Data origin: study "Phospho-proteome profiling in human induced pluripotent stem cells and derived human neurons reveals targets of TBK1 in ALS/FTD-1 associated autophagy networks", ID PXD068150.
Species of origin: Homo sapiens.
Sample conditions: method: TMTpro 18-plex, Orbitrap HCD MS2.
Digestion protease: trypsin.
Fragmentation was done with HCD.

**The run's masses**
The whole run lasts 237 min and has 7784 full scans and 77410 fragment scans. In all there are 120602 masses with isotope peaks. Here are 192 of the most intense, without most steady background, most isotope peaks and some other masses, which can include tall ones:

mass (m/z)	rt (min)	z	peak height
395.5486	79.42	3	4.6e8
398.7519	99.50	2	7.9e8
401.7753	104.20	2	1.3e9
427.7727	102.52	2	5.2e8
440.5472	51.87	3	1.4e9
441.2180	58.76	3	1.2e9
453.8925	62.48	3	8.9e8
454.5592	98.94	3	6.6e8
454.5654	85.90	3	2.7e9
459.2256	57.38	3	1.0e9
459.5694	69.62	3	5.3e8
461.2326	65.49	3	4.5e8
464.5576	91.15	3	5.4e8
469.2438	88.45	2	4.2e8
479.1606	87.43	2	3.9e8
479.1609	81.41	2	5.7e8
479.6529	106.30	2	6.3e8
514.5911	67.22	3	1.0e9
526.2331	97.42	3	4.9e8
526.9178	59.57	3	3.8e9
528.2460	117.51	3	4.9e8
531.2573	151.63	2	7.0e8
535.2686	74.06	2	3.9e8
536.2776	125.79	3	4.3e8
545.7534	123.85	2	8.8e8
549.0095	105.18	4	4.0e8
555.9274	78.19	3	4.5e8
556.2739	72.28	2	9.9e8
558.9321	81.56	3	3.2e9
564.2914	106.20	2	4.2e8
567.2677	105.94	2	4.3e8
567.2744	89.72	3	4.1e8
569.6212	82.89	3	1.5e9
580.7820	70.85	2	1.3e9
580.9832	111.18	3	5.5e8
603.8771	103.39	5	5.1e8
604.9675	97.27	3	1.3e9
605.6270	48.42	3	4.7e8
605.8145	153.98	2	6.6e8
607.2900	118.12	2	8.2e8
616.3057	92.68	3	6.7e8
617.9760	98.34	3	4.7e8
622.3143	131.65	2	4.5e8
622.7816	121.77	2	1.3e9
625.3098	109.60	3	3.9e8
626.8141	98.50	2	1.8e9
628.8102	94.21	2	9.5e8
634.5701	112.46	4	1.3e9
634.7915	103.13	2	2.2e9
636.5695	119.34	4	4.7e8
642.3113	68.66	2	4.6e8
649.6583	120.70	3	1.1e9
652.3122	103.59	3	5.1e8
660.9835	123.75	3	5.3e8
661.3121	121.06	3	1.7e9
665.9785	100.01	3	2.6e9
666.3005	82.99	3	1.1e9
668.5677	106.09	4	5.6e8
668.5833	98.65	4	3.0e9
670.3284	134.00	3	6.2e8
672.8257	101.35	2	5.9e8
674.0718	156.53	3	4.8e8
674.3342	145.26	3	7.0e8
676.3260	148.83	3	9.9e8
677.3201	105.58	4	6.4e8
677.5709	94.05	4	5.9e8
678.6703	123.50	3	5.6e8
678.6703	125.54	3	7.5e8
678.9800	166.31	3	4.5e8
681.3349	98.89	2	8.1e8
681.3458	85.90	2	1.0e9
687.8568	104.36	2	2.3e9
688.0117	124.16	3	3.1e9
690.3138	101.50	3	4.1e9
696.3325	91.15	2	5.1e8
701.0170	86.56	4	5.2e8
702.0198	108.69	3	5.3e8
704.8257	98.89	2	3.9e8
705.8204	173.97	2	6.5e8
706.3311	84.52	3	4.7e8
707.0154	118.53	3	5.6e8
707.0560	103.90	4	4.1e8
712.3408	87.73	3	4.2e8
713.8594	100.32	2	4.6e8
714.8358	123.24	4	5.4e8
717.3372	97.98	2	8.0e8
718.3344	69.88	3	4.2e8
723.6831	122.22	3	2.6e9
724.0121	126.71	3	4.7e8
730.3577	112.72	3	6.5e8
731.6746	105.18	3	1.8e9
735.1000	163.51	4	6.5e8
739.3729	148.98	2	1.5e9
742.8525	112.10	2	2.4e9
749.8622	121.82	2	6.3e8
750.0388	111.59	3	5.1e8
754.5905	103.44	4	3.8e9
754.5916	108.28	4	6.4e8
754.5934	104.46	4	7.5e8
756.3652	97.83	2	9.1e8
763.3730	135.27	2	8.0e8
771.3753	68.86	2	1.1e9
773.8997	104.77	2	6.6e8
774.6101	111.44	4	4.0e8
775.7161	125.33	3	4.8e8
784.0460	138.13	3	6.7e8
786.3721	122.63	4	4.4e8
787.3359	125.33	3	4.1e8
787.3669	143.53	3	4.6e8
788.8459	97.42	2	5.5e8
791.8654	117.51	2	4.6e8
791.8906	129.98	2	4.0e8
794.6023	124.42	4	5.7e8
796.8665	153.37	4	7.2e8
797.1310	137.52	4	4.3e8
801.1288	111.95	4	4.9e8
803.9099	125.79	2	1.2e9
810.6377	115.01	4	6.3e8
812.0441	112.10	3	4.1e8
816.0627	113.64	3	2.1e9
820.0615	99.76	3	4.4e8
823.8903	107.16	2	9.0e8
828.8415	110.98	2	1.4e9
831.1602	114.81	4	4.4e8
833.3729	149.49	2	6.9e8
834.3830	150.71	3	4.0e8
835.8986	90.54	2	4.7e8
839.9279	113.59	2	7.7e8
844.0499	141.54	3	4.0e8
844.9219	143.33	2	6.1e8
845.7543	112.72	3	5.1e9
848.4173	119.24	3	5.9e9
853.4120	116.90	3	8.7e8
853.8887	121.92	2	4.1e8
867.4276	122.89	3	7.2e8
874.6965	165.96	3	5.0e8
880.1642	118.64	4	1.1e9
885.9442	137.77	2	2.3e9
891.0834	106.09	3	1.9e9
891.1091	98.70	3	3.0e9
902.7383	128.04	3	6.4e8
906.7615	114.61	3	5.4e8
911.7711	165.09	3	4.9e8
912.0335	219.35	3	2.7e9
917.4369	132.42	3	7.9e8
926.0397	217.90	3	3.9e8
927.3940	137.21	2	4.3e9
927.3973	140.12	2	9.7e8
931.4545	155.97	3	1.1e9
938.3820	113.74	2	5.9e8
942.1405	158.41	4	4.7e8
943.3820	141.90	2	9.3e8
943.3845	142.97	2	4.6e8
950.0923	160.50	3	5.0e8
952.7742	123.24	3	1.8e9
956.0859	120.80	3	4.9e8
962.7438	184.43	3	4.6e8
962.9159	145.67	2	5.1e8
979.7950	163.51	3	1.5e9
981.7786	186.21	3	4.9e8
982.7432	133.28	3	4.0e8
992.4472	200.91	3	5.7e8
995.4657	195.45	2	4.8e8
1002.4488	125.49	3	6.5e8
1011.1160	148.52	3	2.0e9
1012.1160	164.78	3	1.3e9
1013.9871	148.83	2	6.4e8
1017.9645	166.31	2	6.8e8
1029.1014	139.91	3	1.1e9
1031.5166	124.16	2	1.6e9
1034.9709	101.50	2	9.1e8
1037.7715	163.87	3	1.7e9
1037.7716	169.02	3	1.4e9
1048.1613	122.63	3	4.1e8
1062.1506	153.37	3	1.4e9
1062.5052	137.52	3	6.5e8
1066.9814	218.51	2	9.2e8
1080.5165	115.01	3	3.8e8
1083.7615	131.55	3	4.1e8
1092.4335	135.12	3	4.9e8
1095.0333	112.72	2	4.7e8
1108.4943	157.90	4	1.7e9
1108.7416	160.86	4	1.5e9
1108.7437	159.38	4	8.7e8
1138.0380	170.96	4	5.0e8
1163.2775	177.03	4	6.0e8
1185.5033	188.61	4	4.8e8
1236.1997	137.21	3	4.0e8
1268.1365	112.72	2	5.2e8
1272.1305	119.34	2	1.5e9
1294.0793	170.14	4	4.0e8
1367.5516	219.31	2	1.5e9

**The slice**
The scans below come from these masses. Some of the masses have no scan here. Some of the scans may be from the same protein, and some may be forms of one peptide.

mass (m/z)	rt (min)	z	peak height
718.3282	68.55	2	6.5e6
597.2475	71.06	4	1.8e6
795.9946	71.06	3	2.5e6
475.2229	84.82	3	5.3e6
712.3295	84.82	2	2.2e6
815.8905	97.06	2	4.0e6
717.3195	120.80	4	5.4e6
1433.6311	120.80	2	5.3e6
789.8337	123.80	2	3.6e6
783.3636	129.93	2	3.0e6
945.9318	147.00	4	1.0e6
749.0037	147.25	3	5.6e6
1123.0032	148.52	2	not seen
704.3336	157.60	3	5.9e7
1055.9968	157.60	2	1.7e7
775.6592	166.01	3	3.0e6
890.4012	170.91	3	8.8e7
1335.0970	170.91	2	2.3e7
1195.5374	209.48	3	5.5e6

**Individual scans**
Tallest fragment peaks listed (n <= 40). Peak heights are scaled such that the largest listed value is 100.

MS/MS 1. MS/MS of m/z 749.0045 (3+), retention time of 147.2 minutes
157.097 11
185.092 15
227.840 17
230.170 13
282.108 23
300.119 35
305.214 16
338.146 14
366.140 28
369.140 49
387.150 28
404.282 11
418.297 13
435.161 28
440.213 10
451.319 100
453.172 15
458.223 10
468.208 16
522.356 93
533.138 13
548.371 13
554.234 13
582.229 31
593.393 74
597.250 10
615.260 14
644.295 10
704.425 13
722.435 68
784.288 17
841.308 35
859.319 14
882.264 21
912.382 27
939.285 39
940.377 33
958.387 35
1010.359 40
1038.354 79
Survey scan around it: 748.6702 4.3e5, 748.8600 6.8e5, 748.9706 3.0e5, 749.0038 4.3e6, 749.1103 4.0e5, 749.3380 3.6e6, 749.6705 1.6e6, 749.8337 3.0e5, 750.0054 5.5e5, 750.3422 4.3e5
Top candidate: (+42.01)-ADHS(+79.97)FSDGVPSDSVEAAK(+304.21) (65%); (+42.01)-ADHSFS(+79.97)DGVPSDSVEAAK(+304.21) (20%); (+42.01)-ADHSFSDGVPS(+79.97)DSVEAAK(+304.21) (5%); (+42.01)-ADHSFSDGVPSDS(+79.97)VEAAK(+304.21) (5%)
The peaks do not settle the modification site.
Peak assignments (top candidate): y1+ = 451.319; y2+ = 522.356; y3+ = 593.393; y4+ = 722.435; b3+ = 366.140; b4+ = 533.138; b7+ = 882.264; b8+ = 939.285; b9+ = 1038.354; y4-H2O+ = 704.425; b4-H3PO4+ = 435.161; b5-H3PO4+ = 582.229; b7-H3PO4+ = 784.288; b8-H3PO4+ = 841.308; b9-H3PO4+ = 940.377; a3+ = 338.146; a9+ = 1010.359; GV internal = 157.097; PS internal = 185.092; PSD-H2O internal = 282.108; PSD internal = 300.119; PSDS internal = 387.150; PSDSVE internal = 615.260; cleaved tag = 305.214

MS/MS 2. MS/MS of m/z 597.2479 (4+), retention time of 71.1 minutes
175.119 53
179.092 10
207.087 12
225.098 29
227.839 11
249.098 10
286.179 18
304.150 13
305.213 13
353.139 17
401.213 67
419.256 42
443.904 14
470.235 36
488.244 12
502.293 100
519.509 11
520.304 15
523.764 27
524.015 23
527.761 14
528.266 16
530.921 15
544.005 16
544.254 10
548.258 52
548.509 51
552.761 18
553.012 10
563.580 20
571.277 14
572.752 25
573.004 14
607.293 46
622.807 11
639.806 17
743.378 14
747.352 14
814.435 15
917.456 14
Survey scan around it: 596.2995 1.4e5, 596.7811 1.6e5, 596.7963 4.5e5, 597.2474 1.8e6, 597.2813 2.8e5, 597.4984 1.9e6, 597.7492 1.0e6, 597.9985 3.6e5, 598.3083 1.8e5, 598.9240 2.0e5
Top candidate: (+304.21)-NTPS(+79.97)QHSHS(+79.97)IQHS(+79.97)PER (35%); (+304.21)-NTPSQHS(+79.97)HS(+79.97)IQHS(+79.97)PER (25%); (+304.21)-NTPS(+79.97)QHS(+79.97)HSIQHS(+79.97)PER (15%); (+304.21)-NT(+79.97)PSQHSHS(+79.97)IQHS(+79.97)PER (10%); anything else (15%)
The peaks do not settle the modification site.
Peak assignments (top candidate): y1+ = 175.119; y3+ = 401.213; y5++ = 353.139; b1+ = 419.256; b2+ = 520.304; y4-H3PO4+ = 470.235; y5-H3PO4+ = 607.293; y5-H3PO4++ = 304.150; b2-H2O+ = 502.293; b5-H3PO4+ = 814.435; parent-H3PO4++++ = 572.752; HS-H2O internal = 207.087; HS internal = 225.098; cleaved tag = 305.213; parent-H3PO4++++ 13C = 573.004

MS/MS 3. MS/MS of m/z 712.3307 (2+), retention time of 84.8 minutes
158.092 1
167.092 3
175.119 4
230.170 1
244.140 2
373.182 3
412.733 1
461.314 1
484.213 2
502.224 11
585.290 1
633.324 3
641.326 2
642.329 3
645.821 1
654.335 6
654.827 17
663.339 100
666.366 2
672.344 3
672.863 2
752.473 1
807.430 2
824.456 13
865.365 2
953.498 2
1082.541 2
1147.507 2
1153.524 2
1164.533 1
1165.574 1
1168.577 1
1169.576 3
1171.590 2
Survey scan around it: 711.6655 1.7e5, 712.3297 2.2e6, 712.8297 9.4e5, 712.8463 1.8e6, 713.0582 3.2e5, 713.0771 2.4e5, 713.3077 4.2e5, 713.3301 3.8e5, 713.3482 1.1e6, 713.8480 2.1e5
Top candidate: (+304.21)-RFTDEES(+79.97)R (99%)
Peak assignments: y1+ = 175.119; b1+ = 461.314; b4+ = 824.456; b4++ = 412.733; b5+ = 953.498; b6+ = 1082.541; y1-NH3+ = 158.092; y2-H3PO4+ = 244.140; y3-H3PO4+ = 373.182; y4-H3PO4+ = 502.224; y7-H3PO4+ = 865.365; b4-NH3+ = 807.430; parent-H3PO4++ = 663.339

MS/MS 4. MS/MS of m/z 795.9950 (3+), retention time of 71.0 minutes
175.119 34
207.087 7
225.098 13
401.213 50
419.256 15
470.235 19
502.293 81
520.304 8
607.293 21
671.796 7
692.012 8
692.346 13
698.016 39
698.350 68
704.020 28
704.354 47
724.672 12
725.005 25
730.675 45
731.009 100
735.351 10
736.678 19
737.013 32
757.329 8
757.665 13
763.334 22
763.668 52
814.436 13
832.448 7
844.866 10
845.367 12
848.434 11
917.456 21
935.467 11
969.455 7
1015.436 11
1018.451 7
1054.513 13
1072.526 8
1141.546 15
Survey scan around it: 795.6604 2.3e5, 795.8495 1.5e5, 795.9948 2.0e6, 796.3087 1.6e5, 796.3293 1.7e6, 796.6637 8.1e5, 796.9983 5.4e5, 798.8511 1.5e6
Top candidate: (+304.21)-NT(+79.97)PSQHS(+79.97)HSIQHS(+79.97)PER (45%); (+304.21)-NTPS(+79.97)QHS(+79.97)HSIQHS(+79.97)PER (30%); (+304.21)-NTPSQHS(+79.97)HS(+79.97)IQHS(+79.97)PER (15%)
The peaks do not settle the modification site.
Peak assignments (top candidate): y1+ = 175.119; y3+ = 401.213; b1+ = 419.256; y4-H3PO4+ = 470.235; y5-H3PO4+ = 607.293; y6-H3PO4+ = 735.351; y7-H3PO4+ = 848.434; y8-H3PO4+ = 935.467; y8-H2O+ = 1015.436; y9-H3PO4+ = 1072.526; y14-H3PO4++ = 844.866; b2-H3PO4+ = 502.293; b5-H3PO4+ = 814.436; b9-H3PO4++ = 671.796; parent-H3PO4+++ = 763.334; parent-H3PO4+++ 13C = 763.668; y14-H3PO4++ 13C = 845.367

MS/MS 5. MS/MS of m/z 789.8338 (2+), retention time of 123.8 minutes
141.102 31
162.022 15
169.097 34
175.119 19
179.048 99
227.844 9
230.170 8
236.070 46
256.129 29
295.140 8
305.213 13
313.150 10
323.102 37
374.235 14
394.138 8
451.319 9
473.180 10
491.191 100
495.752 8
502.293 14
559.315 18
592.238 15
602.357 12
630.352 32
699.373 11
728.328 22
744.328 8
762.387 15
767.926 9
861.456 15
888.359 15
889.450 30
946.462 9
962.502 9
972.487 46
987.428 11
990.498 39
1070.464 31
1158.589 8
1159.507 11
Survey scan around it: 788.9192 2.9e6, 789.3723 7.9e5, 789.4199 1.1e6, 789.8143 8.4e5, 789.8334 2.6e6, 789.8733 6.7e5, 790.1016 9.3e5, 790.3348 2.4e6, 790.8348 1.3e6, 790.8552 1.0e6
Top candidate: (+304.21)-S(+79.97)QGAC(+57.02)VTPASGC(+57.02) (99%)
Peak assignments: y1+ = 179.048; y2+ = 236.070; y3+ = 323.102; y4+ = 394.138; y5+ = 491.191; y6+ = 592.238; b4+ = 728.328; b5+ = 888.359; b6+ = 987.428; y5-H2O+ = 473.180; b2-H3PO4+ = 502.293; b3-H3PO4+ = 559.315; b4-H3PO4+ = 630.352; b6-H3PO4+ = 889.450; b7-H3PO4+ = 990.498; b7-H2O+ = 1070.464; b9-H3PO4+ = 1158.589; PA-CO internal = 141.102; PA internal = 169.097; PAS internal = 256.129; PASG internal = 313.150; cleaved tag = 305.213

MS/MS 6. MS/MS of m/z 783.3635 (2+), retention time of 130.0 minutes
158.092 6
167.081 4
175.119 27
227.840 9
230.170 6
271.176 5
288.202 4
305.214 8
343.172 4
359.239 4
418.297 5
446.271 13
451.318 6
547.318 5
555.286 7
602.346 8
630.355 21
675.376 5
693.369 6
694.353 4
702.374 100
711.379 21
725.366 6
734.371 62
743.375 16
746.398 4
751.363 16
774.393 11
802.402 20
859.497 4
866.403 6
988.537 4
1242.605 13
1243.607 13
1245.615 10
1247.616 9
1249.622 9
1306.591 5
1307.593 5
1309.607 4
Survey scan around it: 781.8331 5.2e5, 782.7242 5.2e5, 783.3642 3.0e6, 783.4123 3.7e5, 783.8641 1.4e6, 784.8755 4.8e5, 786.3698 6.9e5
Top candidate: (+304.21)-LS(+79.97)DGDM(+15.99)TSALR (99%)
Peak assignments: y1+ = 175.119; y2+ = 288.202; y3+ = 359.239; y4+ = 446.271; y5+ = 547.318; y6+ = 694.353; y8+ = 866.403; b1+ = 418.297; y1-NH3+ = 158.092; y2-NH3+ = 271.176; y6-CH4SO+ = 630.355; y8-CH4SO+ = 802.402; b3-H3PO4+ = 602.346; b5-H3PO4+ = 774.393; parent-H3PO4++ = 734.371; parent-CH4SO++ = 751.363; cleaved tag = 305.214

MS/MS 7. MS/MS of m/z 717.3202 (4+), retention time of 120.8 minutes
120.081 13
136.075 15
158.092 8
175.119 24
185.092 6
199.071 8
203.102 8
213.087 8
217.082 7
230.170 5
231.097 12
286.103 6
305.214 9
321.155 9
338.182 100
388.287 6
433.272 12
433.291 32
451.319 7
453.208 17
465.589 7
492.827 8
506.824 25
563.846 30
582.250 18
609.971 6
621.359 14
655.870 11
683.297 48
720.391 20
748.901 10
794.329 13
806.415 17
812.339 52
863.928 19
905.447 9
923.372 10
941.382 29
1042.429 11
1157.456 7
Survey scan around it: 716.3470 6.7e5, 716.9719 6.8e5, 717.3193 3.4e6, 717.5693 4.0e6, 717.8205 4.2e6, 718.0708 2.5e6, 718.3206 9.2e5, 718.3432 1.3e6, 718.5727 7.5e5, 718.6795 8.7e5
Top candidate: (+304.21)-QK(+304.21)FNDS(+79.97)EGDDTEETEDYR (99%)
Peak assignments: y1+ = 175.119; y2+ = 338.182; y3+ = 453.208; y4+ = 582.250; y5+ = 683.297; y6+ = 812.339; y7+ = 941.382; y8+ = 1042.429; y9+ = 1157.456; b1+ = 433.272; b2++ = 433.291; b3++ = 506.824; b4++ = 563.846; b5++ = 621.359; y1-NH3+ = 158.092; y2-NH3+ = 321.155; y6-H2O+ = 794.329; y7-H2O+ = 923.372; b6-H3PO4++ = 655.870; b7-H3PO4++ = 720.391; b8-H3PO4++ = 748.901; b9-H3PO4++ = 806.415; b10-H3PO4++ = 863.928; DT-H2O internal = 199.071; TE-CO internal = 203.102; TE-H2O internal = 213.087; DT internal = 217.082; TE internal = 231.097; Imm-F = 120.081; Imm-Y = 136.075; cleaved tag = 305.214

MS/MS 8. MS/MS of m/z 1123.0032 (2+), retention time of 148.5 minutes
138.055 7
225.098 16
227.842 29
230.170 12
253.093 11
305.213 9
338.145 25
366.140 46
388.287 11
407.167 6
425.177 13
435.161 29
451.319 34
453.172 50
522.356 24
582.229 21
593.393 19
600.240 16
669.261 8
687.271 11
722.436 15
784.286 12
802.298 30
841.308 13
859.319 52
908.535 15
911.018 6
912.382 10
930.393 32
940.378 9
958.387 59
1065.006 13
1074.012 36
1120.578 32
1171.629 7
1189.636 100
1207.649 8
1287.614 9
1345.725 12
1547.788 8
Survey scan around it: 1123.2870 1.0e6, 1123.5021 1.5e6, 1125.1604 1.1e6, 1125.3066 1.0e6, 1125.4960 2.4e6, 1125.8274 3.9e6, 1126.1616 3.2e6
Top candidate: (+42.01)-ADHSFSDGVPS(+79.97)DSVEAAK(+304.21) (98%)
Peak assignments: y1+ = 451.319; y2+ = 522.356; y3+ = 593.393; y4+ = 722.436; y6+ = 908.535; y9+ = 1287.614; b3+ = 366.140; b4+ = 453.172; b5+ = 600.240; b6+ = 687.271; b7+ = 802.298; b8+ = 859.319; b9+ = 958.387; y9-H3PO4+ = 1189.636; y11-H3PO4+ = 1345.725; y13-H3PO4+ = 1547.788; b4-H2O+ = 435.161; b5-H2O+ = 582.229; b6-H2O+ = 669.261; b7-H2O+ = 784.286; b8-H2O+ = 841.308; b9-H2O+ = 940.378; a3+ = 338.145; a4+ = 425.177; a9+ = 930.393; parent-H3PO4++ = 1074.012; HS internal = 225.098; DH internal = 253.093; cleaved tag = 305.213

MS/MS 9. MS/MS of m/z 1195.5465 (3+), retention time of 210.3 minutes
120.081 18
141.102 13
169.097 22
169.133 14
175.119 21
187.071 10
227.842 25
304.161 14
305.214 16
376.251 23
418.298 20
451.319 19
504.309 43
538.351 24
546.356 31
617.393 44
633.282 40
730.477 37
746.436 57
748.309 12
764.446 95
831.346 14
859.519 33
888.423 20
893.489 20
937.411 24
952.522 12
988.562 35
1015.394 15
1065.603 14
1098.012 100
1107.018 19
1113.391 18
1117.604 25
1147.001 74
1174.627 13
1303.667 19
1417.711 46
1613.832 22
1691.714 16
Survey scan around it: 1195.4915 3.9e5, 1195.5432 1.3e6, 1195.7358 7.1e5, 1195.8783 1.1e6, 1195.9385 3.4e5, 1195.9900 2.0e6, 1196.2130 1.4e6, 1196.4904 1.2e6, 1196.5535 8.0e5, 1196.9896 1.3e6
Top candidate: (+304.21)-LQAELEEGENPVPAFQS(+79.97)DGT(+79.97)DEPESK(+304.21) (99%)
Peak assignments: y1+ = 451.319; y2+ = 538.351; y4+ = 764.446; y5+ = 893.489; b1+ = 418.298; b2+ = 546.356; b3+ = 617.393; b4+ = 746.436; b5+ = 859.519; b6+ = 988.562; b7+ = 1117.604; b8+ = 1174.627; b9+ = 1303.667; b10+ = 1417.711; b12+ = 1613.832; y14-H3PO4++ = 937.411; PA-CO internal = 141.102; PA internal = 169.097; EG internal = 187.071; Imm-F = 120.081; cleaved tag = 305.214

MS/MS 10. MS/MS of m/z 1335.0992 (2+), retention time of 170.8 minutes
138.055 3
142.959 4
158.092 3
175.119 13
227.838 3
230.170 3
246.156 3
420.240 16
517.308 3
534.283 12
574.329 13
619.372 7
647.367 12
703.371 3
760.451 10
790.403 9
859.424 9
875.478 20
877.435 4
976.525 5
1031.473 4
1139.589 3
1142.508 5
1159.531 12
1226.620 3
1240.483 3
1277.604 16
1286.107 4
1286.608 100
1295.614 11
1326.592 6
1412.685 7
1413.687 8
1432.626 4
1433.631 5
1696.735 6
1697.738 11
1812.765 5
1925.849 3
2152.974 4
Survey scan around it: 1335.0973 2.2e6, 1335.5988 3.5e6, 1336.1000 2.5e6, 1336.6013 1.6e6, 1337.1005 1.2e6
Top candidate: (+304.21)-DNLLDTYSADQGDS(+79.97)SEGGTLAR (95%)
Peak assignments: y1+ = 175.119; y2+ = 246.156; y5+ = 517.308; y6+ = 574.329; y7+ = 703.371; y8+ = 790.403; b1+ = 420.240; b2+ = 534.283; b3+ = 647.367; b4+ = 760.451; b5+ = 875.478; b6+ = 976.525; b7+ = 1139.589; b8+ = 1226.620; b10+ = 1412.685; y1-NH3+ = 158.092; y9-H3PO4+ = 859.424; y11-H3PO4+ = 1031.473; y12-H3PO4+ = 1159.531; y12-NH3+ = 1240.483; y15-H3PO4+ = 1432.626; y17-H3PO4+ = 1696.735; a3+ = 619.372; parent-H3PO4++ = 1286.107; parent-NH3++ = 1326.592; b10+ 13C = 1413.687; y15-H3PO4+ 13C = 1433.631; y17-H3PO4+ 13C = 1697.738

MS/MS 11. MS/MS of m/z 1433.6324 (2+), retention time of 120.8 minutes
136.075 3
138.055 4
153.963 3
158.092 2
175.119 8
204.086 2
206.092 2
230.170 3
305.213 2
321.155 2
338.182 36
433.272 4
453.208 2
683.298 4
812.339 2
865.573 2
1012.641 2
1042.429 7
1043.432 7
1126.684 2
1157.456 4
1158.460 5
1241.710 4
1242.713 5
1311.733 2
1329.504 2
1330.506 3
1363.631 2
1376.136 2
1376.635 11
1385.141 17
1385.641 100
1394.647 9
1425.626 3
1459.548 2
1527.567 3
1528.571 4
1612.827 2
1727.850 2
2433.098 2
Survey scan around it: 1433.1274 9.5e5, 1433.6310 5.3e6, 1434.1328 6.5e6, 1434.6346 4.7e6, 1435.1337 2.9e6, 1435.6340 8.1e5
The same neutral mass as scan 7, at another charge and at about the same time. The peaks in common include that scan's b1+, y1+, y2+, y3+, y5+, y6+, y8+ and y9+.
Top candidate: (+304.21)-QK(+304.21)FNDS(+79.97)EGDDTEETEDYR (99%)
Peak assignments: y1+ = 175.119; y2+ = 338.182; y3+ = 453.208; y5+ = 683.298; y6+ = 812.339; y8+ = 1042.429; y9+ = 1157.456; y11+ = 1329.504; b1+ = 433.272; b2+ = 865.573; b3+ = 1012.641; b4+ = 1126.684; b5+ = 1241.710; y1-NH3+ = 158.092; y2-NH3+ = 321.155; y13-H3PO4+ = 1527.567; Imm-Y = 136.075; cleaved tag = 305.213; y8+ 13C = 1043.432; y9+ 13C = 1158.460; b5+ 13C = 1242.713; y11+ 13C = 1330.506; y13-H3PO4+ 13C = 1528.571

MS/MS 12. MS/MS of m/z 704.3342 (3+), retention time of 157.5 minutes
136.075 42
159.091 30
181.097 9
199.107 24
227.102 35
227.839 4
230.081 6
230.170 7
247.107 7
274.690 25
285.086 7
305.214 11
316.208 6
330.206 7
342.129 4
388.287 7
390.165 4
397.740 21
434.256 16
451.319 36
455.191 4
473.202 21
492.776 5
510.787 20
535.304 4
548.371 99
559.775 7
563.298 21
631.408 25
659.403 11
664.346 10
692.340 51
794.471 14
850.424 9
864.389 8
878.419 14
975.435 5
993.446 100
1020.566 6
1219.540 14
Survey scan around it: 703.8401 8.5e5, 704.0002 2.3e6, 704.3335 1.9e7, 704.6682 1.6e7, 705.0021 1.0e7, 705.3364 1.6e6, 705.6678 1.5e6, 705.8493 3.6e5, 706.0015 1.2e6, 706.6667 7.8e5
Top candidate: (+304.21)-EEEWDPEYT(+79.97)PK(+304.21) (99%)
Peak assignments: y1+ = 451.319; y2+ = 548.371; y2++ = 274.690; y6++ = 559.775; b1+ = 434.256; b2+ = 563.298; b3+ = 692.340; b4+ = 878.419; b5+ = 993.446; b7+ = 1219.540; y3-H3PO4+ = 631.408; y3-H3PO4++ = 316.208; y4-H3PO4+ = 794.471; y4-H3PO4++ = 397.740; y6-H3PO4+ = 1020.566; y6-H3PO4++ = 510.787; b5-H2O+ = 975.435; a2+ = 535.304; a3+ = 664.346; a4+ = 850.424; PE-CO internal = 199.107; PE internal = 227.102; DPE internal = 342.129; PEY internal = 390.165; Imm-Y = 136.075; Imm-W = 159.091; cleaved tag = 305.214

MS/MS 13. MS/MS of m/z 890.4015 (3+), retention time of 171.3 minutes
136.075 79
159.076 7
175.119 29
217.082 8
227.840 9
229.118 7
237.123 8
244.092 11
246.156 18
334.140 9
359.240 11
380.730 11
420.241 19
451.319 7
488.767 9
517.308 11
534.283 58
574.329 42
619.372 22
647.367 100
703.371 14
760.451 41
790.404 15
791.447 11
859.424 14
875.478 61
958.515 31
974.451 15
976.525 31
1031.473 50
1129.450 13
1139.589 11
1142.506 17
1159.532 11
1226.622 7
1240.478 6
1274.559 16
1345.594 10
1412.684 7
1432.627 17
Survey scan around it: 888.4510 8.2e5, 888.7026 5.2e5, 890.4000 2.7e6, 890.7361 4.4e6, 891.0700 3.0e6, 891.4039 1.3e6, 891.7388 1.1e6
The same neutral mass as scan 10, in a different charge state and at about the same time. The peaks in common include scan 10's b8+, b10+, y1+, y2+, y5+, y6+, y7+ and y8+.
Top candidate: (+304.21)-DNLLDTYSADQGDS(+79.97)SEGGTLAR (95%)
Peak assignments: y1+ = 175.119; y2+ = 246.156; y3+ = 359.240; y5+ = 517.308; y6+ = 574.329; y7+ = 703.371; y8+ = 790.404; y11+ = 1129.450; b1+ = 420.241; b2+ = 534.283; b3+ = 647.367; b4+ = 760.451; b5+ = 875.478; b6+ = 976.525; b7+ = 1139.589; b8+ = 1226.622; b10+ = 1412.684; y9-H3PO4+ = 859.424; y10-H3PO4+ = 974.451; y11-H3PO4+ = 1031.473; y12-H3PO4+ = 1159.532; y12-NH3+ = 1240.478; y13-H3PO4+ = 1274.559; y14-H3PO4+ = 1345.594; y15-H3PO4+ = 1432.627; b6-H2O+ = 958.515; a3+ = 619.372; SA internal = 159.076; DT internal = 217.082; LD internal = 229.118; DQ internal = 244.092; Imm-Y = 136.075

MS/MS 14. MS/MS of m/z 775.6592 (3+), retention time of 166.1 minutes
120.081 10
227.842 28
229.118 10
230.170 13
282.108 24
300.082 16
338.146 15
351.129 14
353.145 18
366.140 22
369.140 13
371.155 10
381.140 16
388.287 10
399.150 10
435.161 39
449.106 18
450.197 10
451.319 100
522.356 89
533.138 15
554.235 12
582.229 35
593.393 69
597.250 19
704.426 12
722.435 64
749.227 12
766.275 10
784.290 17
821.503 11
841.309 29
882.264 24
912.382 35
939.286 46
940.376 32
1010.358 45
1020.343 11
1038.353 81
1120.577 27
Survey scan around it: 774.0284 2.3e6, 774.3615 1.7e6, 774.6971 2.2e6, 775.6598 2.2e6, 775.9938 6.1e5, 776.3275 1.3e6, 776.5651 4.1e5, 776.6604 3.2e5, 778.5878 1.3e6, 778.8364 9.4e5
Compared with scan 8, the neutral mass is about 79.96 Da heavier. Shared peaks include that scan's b3+, y1+, y2+, y3+ and y4+. Moved by the same mass: that scan's b4+ to 533.138, b7+ to 882.264, b8+ to 939.286, b9+ to 1038.353.
Top candidate: (+42.01)-ADHS(+79.97)FSDGVPS(+79.97)DSVEAAK(+304.21) (55%); (+42.01)-ADHS(+79.97)FSDGVPSDS(+79.97)VEAAK(+304.21) (45%)
The peaks do not settle the modification site.
Peak assignments (top candidate): y1+ = 451.319; y2+ = 522.356; y3+ = 593.393; y4+ = 722.435; y5+ = 821.503; b3+ = 366.140; b4+ = 533.138; b7+ = 882.264; b8+ = 939.286; b9+ = 1038.353; y4-H2O+ = 704.426; b4-H3PO4+ = 435.161; b5-H3PO4+ = 582.229; b6-H2O+ = 749.227; b7-H3PO4+ = 784.290; b8-H3PO4+ = 841.309; b9-H3PO4+ = 940.376; b9-H2O+ = 1020.343; a3+ = 338.146; a9+ = 1010.358; VE internal = 229.118; Imm-F = 120.081

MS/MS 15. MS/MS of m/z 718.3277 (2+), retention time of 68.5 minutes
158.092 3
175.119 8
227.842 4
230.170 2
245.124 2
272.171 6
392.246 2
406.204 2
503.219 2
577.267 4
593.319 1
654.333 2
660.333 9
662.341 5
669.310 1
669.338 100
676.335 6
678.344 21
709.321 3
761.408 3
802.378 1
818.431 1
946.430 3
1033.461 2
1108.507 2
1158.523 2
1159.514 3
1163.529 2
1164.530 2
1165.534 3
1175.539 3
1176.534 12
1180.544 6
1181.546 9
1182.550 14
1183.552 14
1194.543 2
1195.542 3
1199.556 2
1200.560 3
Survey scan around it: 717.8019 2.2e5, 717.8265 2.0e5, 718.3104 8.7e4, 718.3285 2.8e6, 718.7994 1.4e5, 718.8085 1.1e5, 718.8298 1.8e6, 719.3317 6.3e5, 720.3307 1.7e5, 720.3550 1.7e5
Top candidate: (+304.21)-SGSGS(+79.97)VGNGSSR (98%)
Peak assignments: y1+ = 175.119; y4+ = 406.204; y6+ = 577.267; y7+ = 676.335; b1+ = 392.246; b4+ = 593.319; y1-NH3+ = 158.092; y2-NH3+ = 245.124; y5-NH3+ = 503.219; y9-H3PO4+ = 802.378; y11-H3PO4+ = 946.430; b5-H3PO4+ = 662.341; b6-H3PO4+ = 761.408; b7-H3PO4+ = 818.431; parent-H3PO4++ = 669.338; parent-H2O++ = 709.321

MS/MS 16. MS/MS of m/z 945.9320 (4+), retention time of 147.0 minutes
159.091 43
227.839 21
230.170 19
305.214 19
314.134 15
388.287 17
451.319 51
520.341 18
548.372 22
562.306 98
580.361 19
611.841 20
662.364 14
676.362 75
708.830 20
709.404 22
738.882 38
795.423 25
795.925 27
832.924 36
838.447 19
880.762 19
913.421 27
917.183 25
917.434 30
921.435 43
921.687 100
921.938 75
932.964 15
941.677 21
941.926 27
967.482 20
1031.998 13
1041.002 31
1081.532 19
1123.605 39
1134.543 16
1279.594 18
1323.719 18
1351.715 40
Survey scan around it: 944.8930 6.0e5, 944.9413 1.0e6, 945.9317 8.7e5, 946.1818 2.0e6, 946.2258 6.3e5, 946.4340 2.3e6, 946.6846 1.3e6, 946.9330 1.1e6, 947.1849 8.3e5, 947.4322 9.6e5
Top candidate: (+304.21)-REFITGDVEPTDAESEWHS(+79.97)ENEEEEK(+304.21) (99%)
Peak assignments: y1+ = 451.319; y2+ = 580.361; y3+ = 709.404; y4+ = 838.447; y5+ = 967.482; y6+ = 1081.532; b7+ = 1123.605; b7++ = 562.306; b8++ = 611.841; b9+ = 1351.715; b9++ = 676.362; b12++ = 832.924; b14++ = 932.964; b16++ = 1041.002; y8-H3PO4+ = 1279.594; y9-H3PO4++ = 708.830; b16-H2O++ = 1031.998; a9+ = 1323.719; parent-H3PO4++++ = 921.435; parent-NH3++++ = 941.677; PTD internal = 314.134; Imm-W = 159.091; cleaved tag = 305.214; parent-H3PO4++++ 13C = 921.687; parent-H3PO4++++ 13C2 = 921.938; parent-NH3++++ 13C = 941.926

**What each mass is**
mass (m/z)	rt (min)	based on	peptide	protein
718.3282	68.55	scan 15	(+304.21)-SGSGS(+79.97)VGNGSSR	BCLAF1
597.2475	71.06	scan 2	(+304.21)-NTPS(+79.97)QHSHS(+79.97)IQHS(+79.97)PER (only a guess)	BCLAF1, if the peptide is right
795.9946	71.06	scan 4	(+304.21)-NT(+79.97)PSQHS(+79.97)HSIQHS(+79.97)PER (site uncertain)	BCLAF1
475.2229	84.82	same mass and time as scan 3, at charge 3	(+304.21)-RFTDEES(+79.97)R	BCLAF1
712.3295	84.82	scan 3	(+304.21)-RFTDEES(+79.97)R	BCLAF1
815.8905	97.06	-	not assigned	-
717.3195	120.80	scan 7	(+304.21)-QK(+304.21)FNDS(+79.97)EGDDTEETEDYR	BCLAF1
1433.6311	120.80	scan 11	(+304.21)-QK(+304.21)FNDS(+79.97)EGDDTEETEDYR	BCLAF1
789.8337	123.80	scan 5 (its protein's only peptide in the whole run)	(+304.21)-S(+79.97)QGAC(+57.02)VTPASGC(+57.02)	GTPBP1 (rests on one peptide)
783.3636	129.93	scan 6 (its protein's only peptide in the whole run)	(+304.21)-LS(+79.97)DGDM(+15.99)TSALR	ATRIP (rests on one peptide)
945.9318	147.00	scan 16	(+304.21)-REFITGDVEPTDAESEWHS(+79.97)ENEEEEK(+304.21)	NAP1L4
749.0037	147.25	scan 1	(+42.01)-ADHS(+79.97)FSDGVPSDSVEAAK(+304.21) (site uncertain)	NAP1L4
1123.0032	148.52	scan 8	(+42.01)-ADHSFSDGVPS(+79.97)DSVEAAK(+304.21)	NAP1L4
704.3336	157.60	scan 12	(+304.21)-EEEWDPEYT(+79.97)PK(+304.21)	BCLAF1 (or a close relative)
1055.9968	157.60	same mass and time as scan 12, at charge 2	(+304.21)-EEEWDPEYT(+79.97)PK(+304.21)	BCLAF1 (or a close relative)
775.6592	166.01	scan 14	(+42.01)-ADHS(+79.97)FSDGVPS(+79.97)DSVEAAK(+304.21) (site uncertain)	NAP1L4
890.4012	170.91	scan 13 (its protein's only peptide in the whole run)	(+304.21)-DNLLDTYSADQGDS(+79.97)SEGGTLAR	QSOX2 (rests on one peptide)
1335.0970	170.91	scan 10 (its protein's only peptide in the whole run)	(+304.21)-DNLLDTYSADQGDS(+79.97)SEGGTLAR	QSOX2 (rests on one peptide)
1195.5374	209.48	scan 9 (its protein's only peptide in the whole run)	(+304.21)-LQAELEEGENPVPAFQS(+79.97)DGT(+79.97)DEPESK(+304.21)	SMG5 (rests on one peptide)

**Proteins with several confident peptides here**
- Scans 1, 8, 14 and 16: 2 peptides of Nucleosome assembly protein 1-like 4 (NAP1L4, Q99733). These scans cover residues 2-19 and 107-132 of its 375 residues.
- Scans 3, 4, 7, 11, 12 and 15: 5 peptides of Bcl-2-associated transcription factor 1 (BCLAF1, Q9NYF8). These scans cover residues 256-283, 339-346, 392-409 and 832-842 of its 920 residues. 1 of the peptides could also come from a close relative. Scan 2 may belong here too.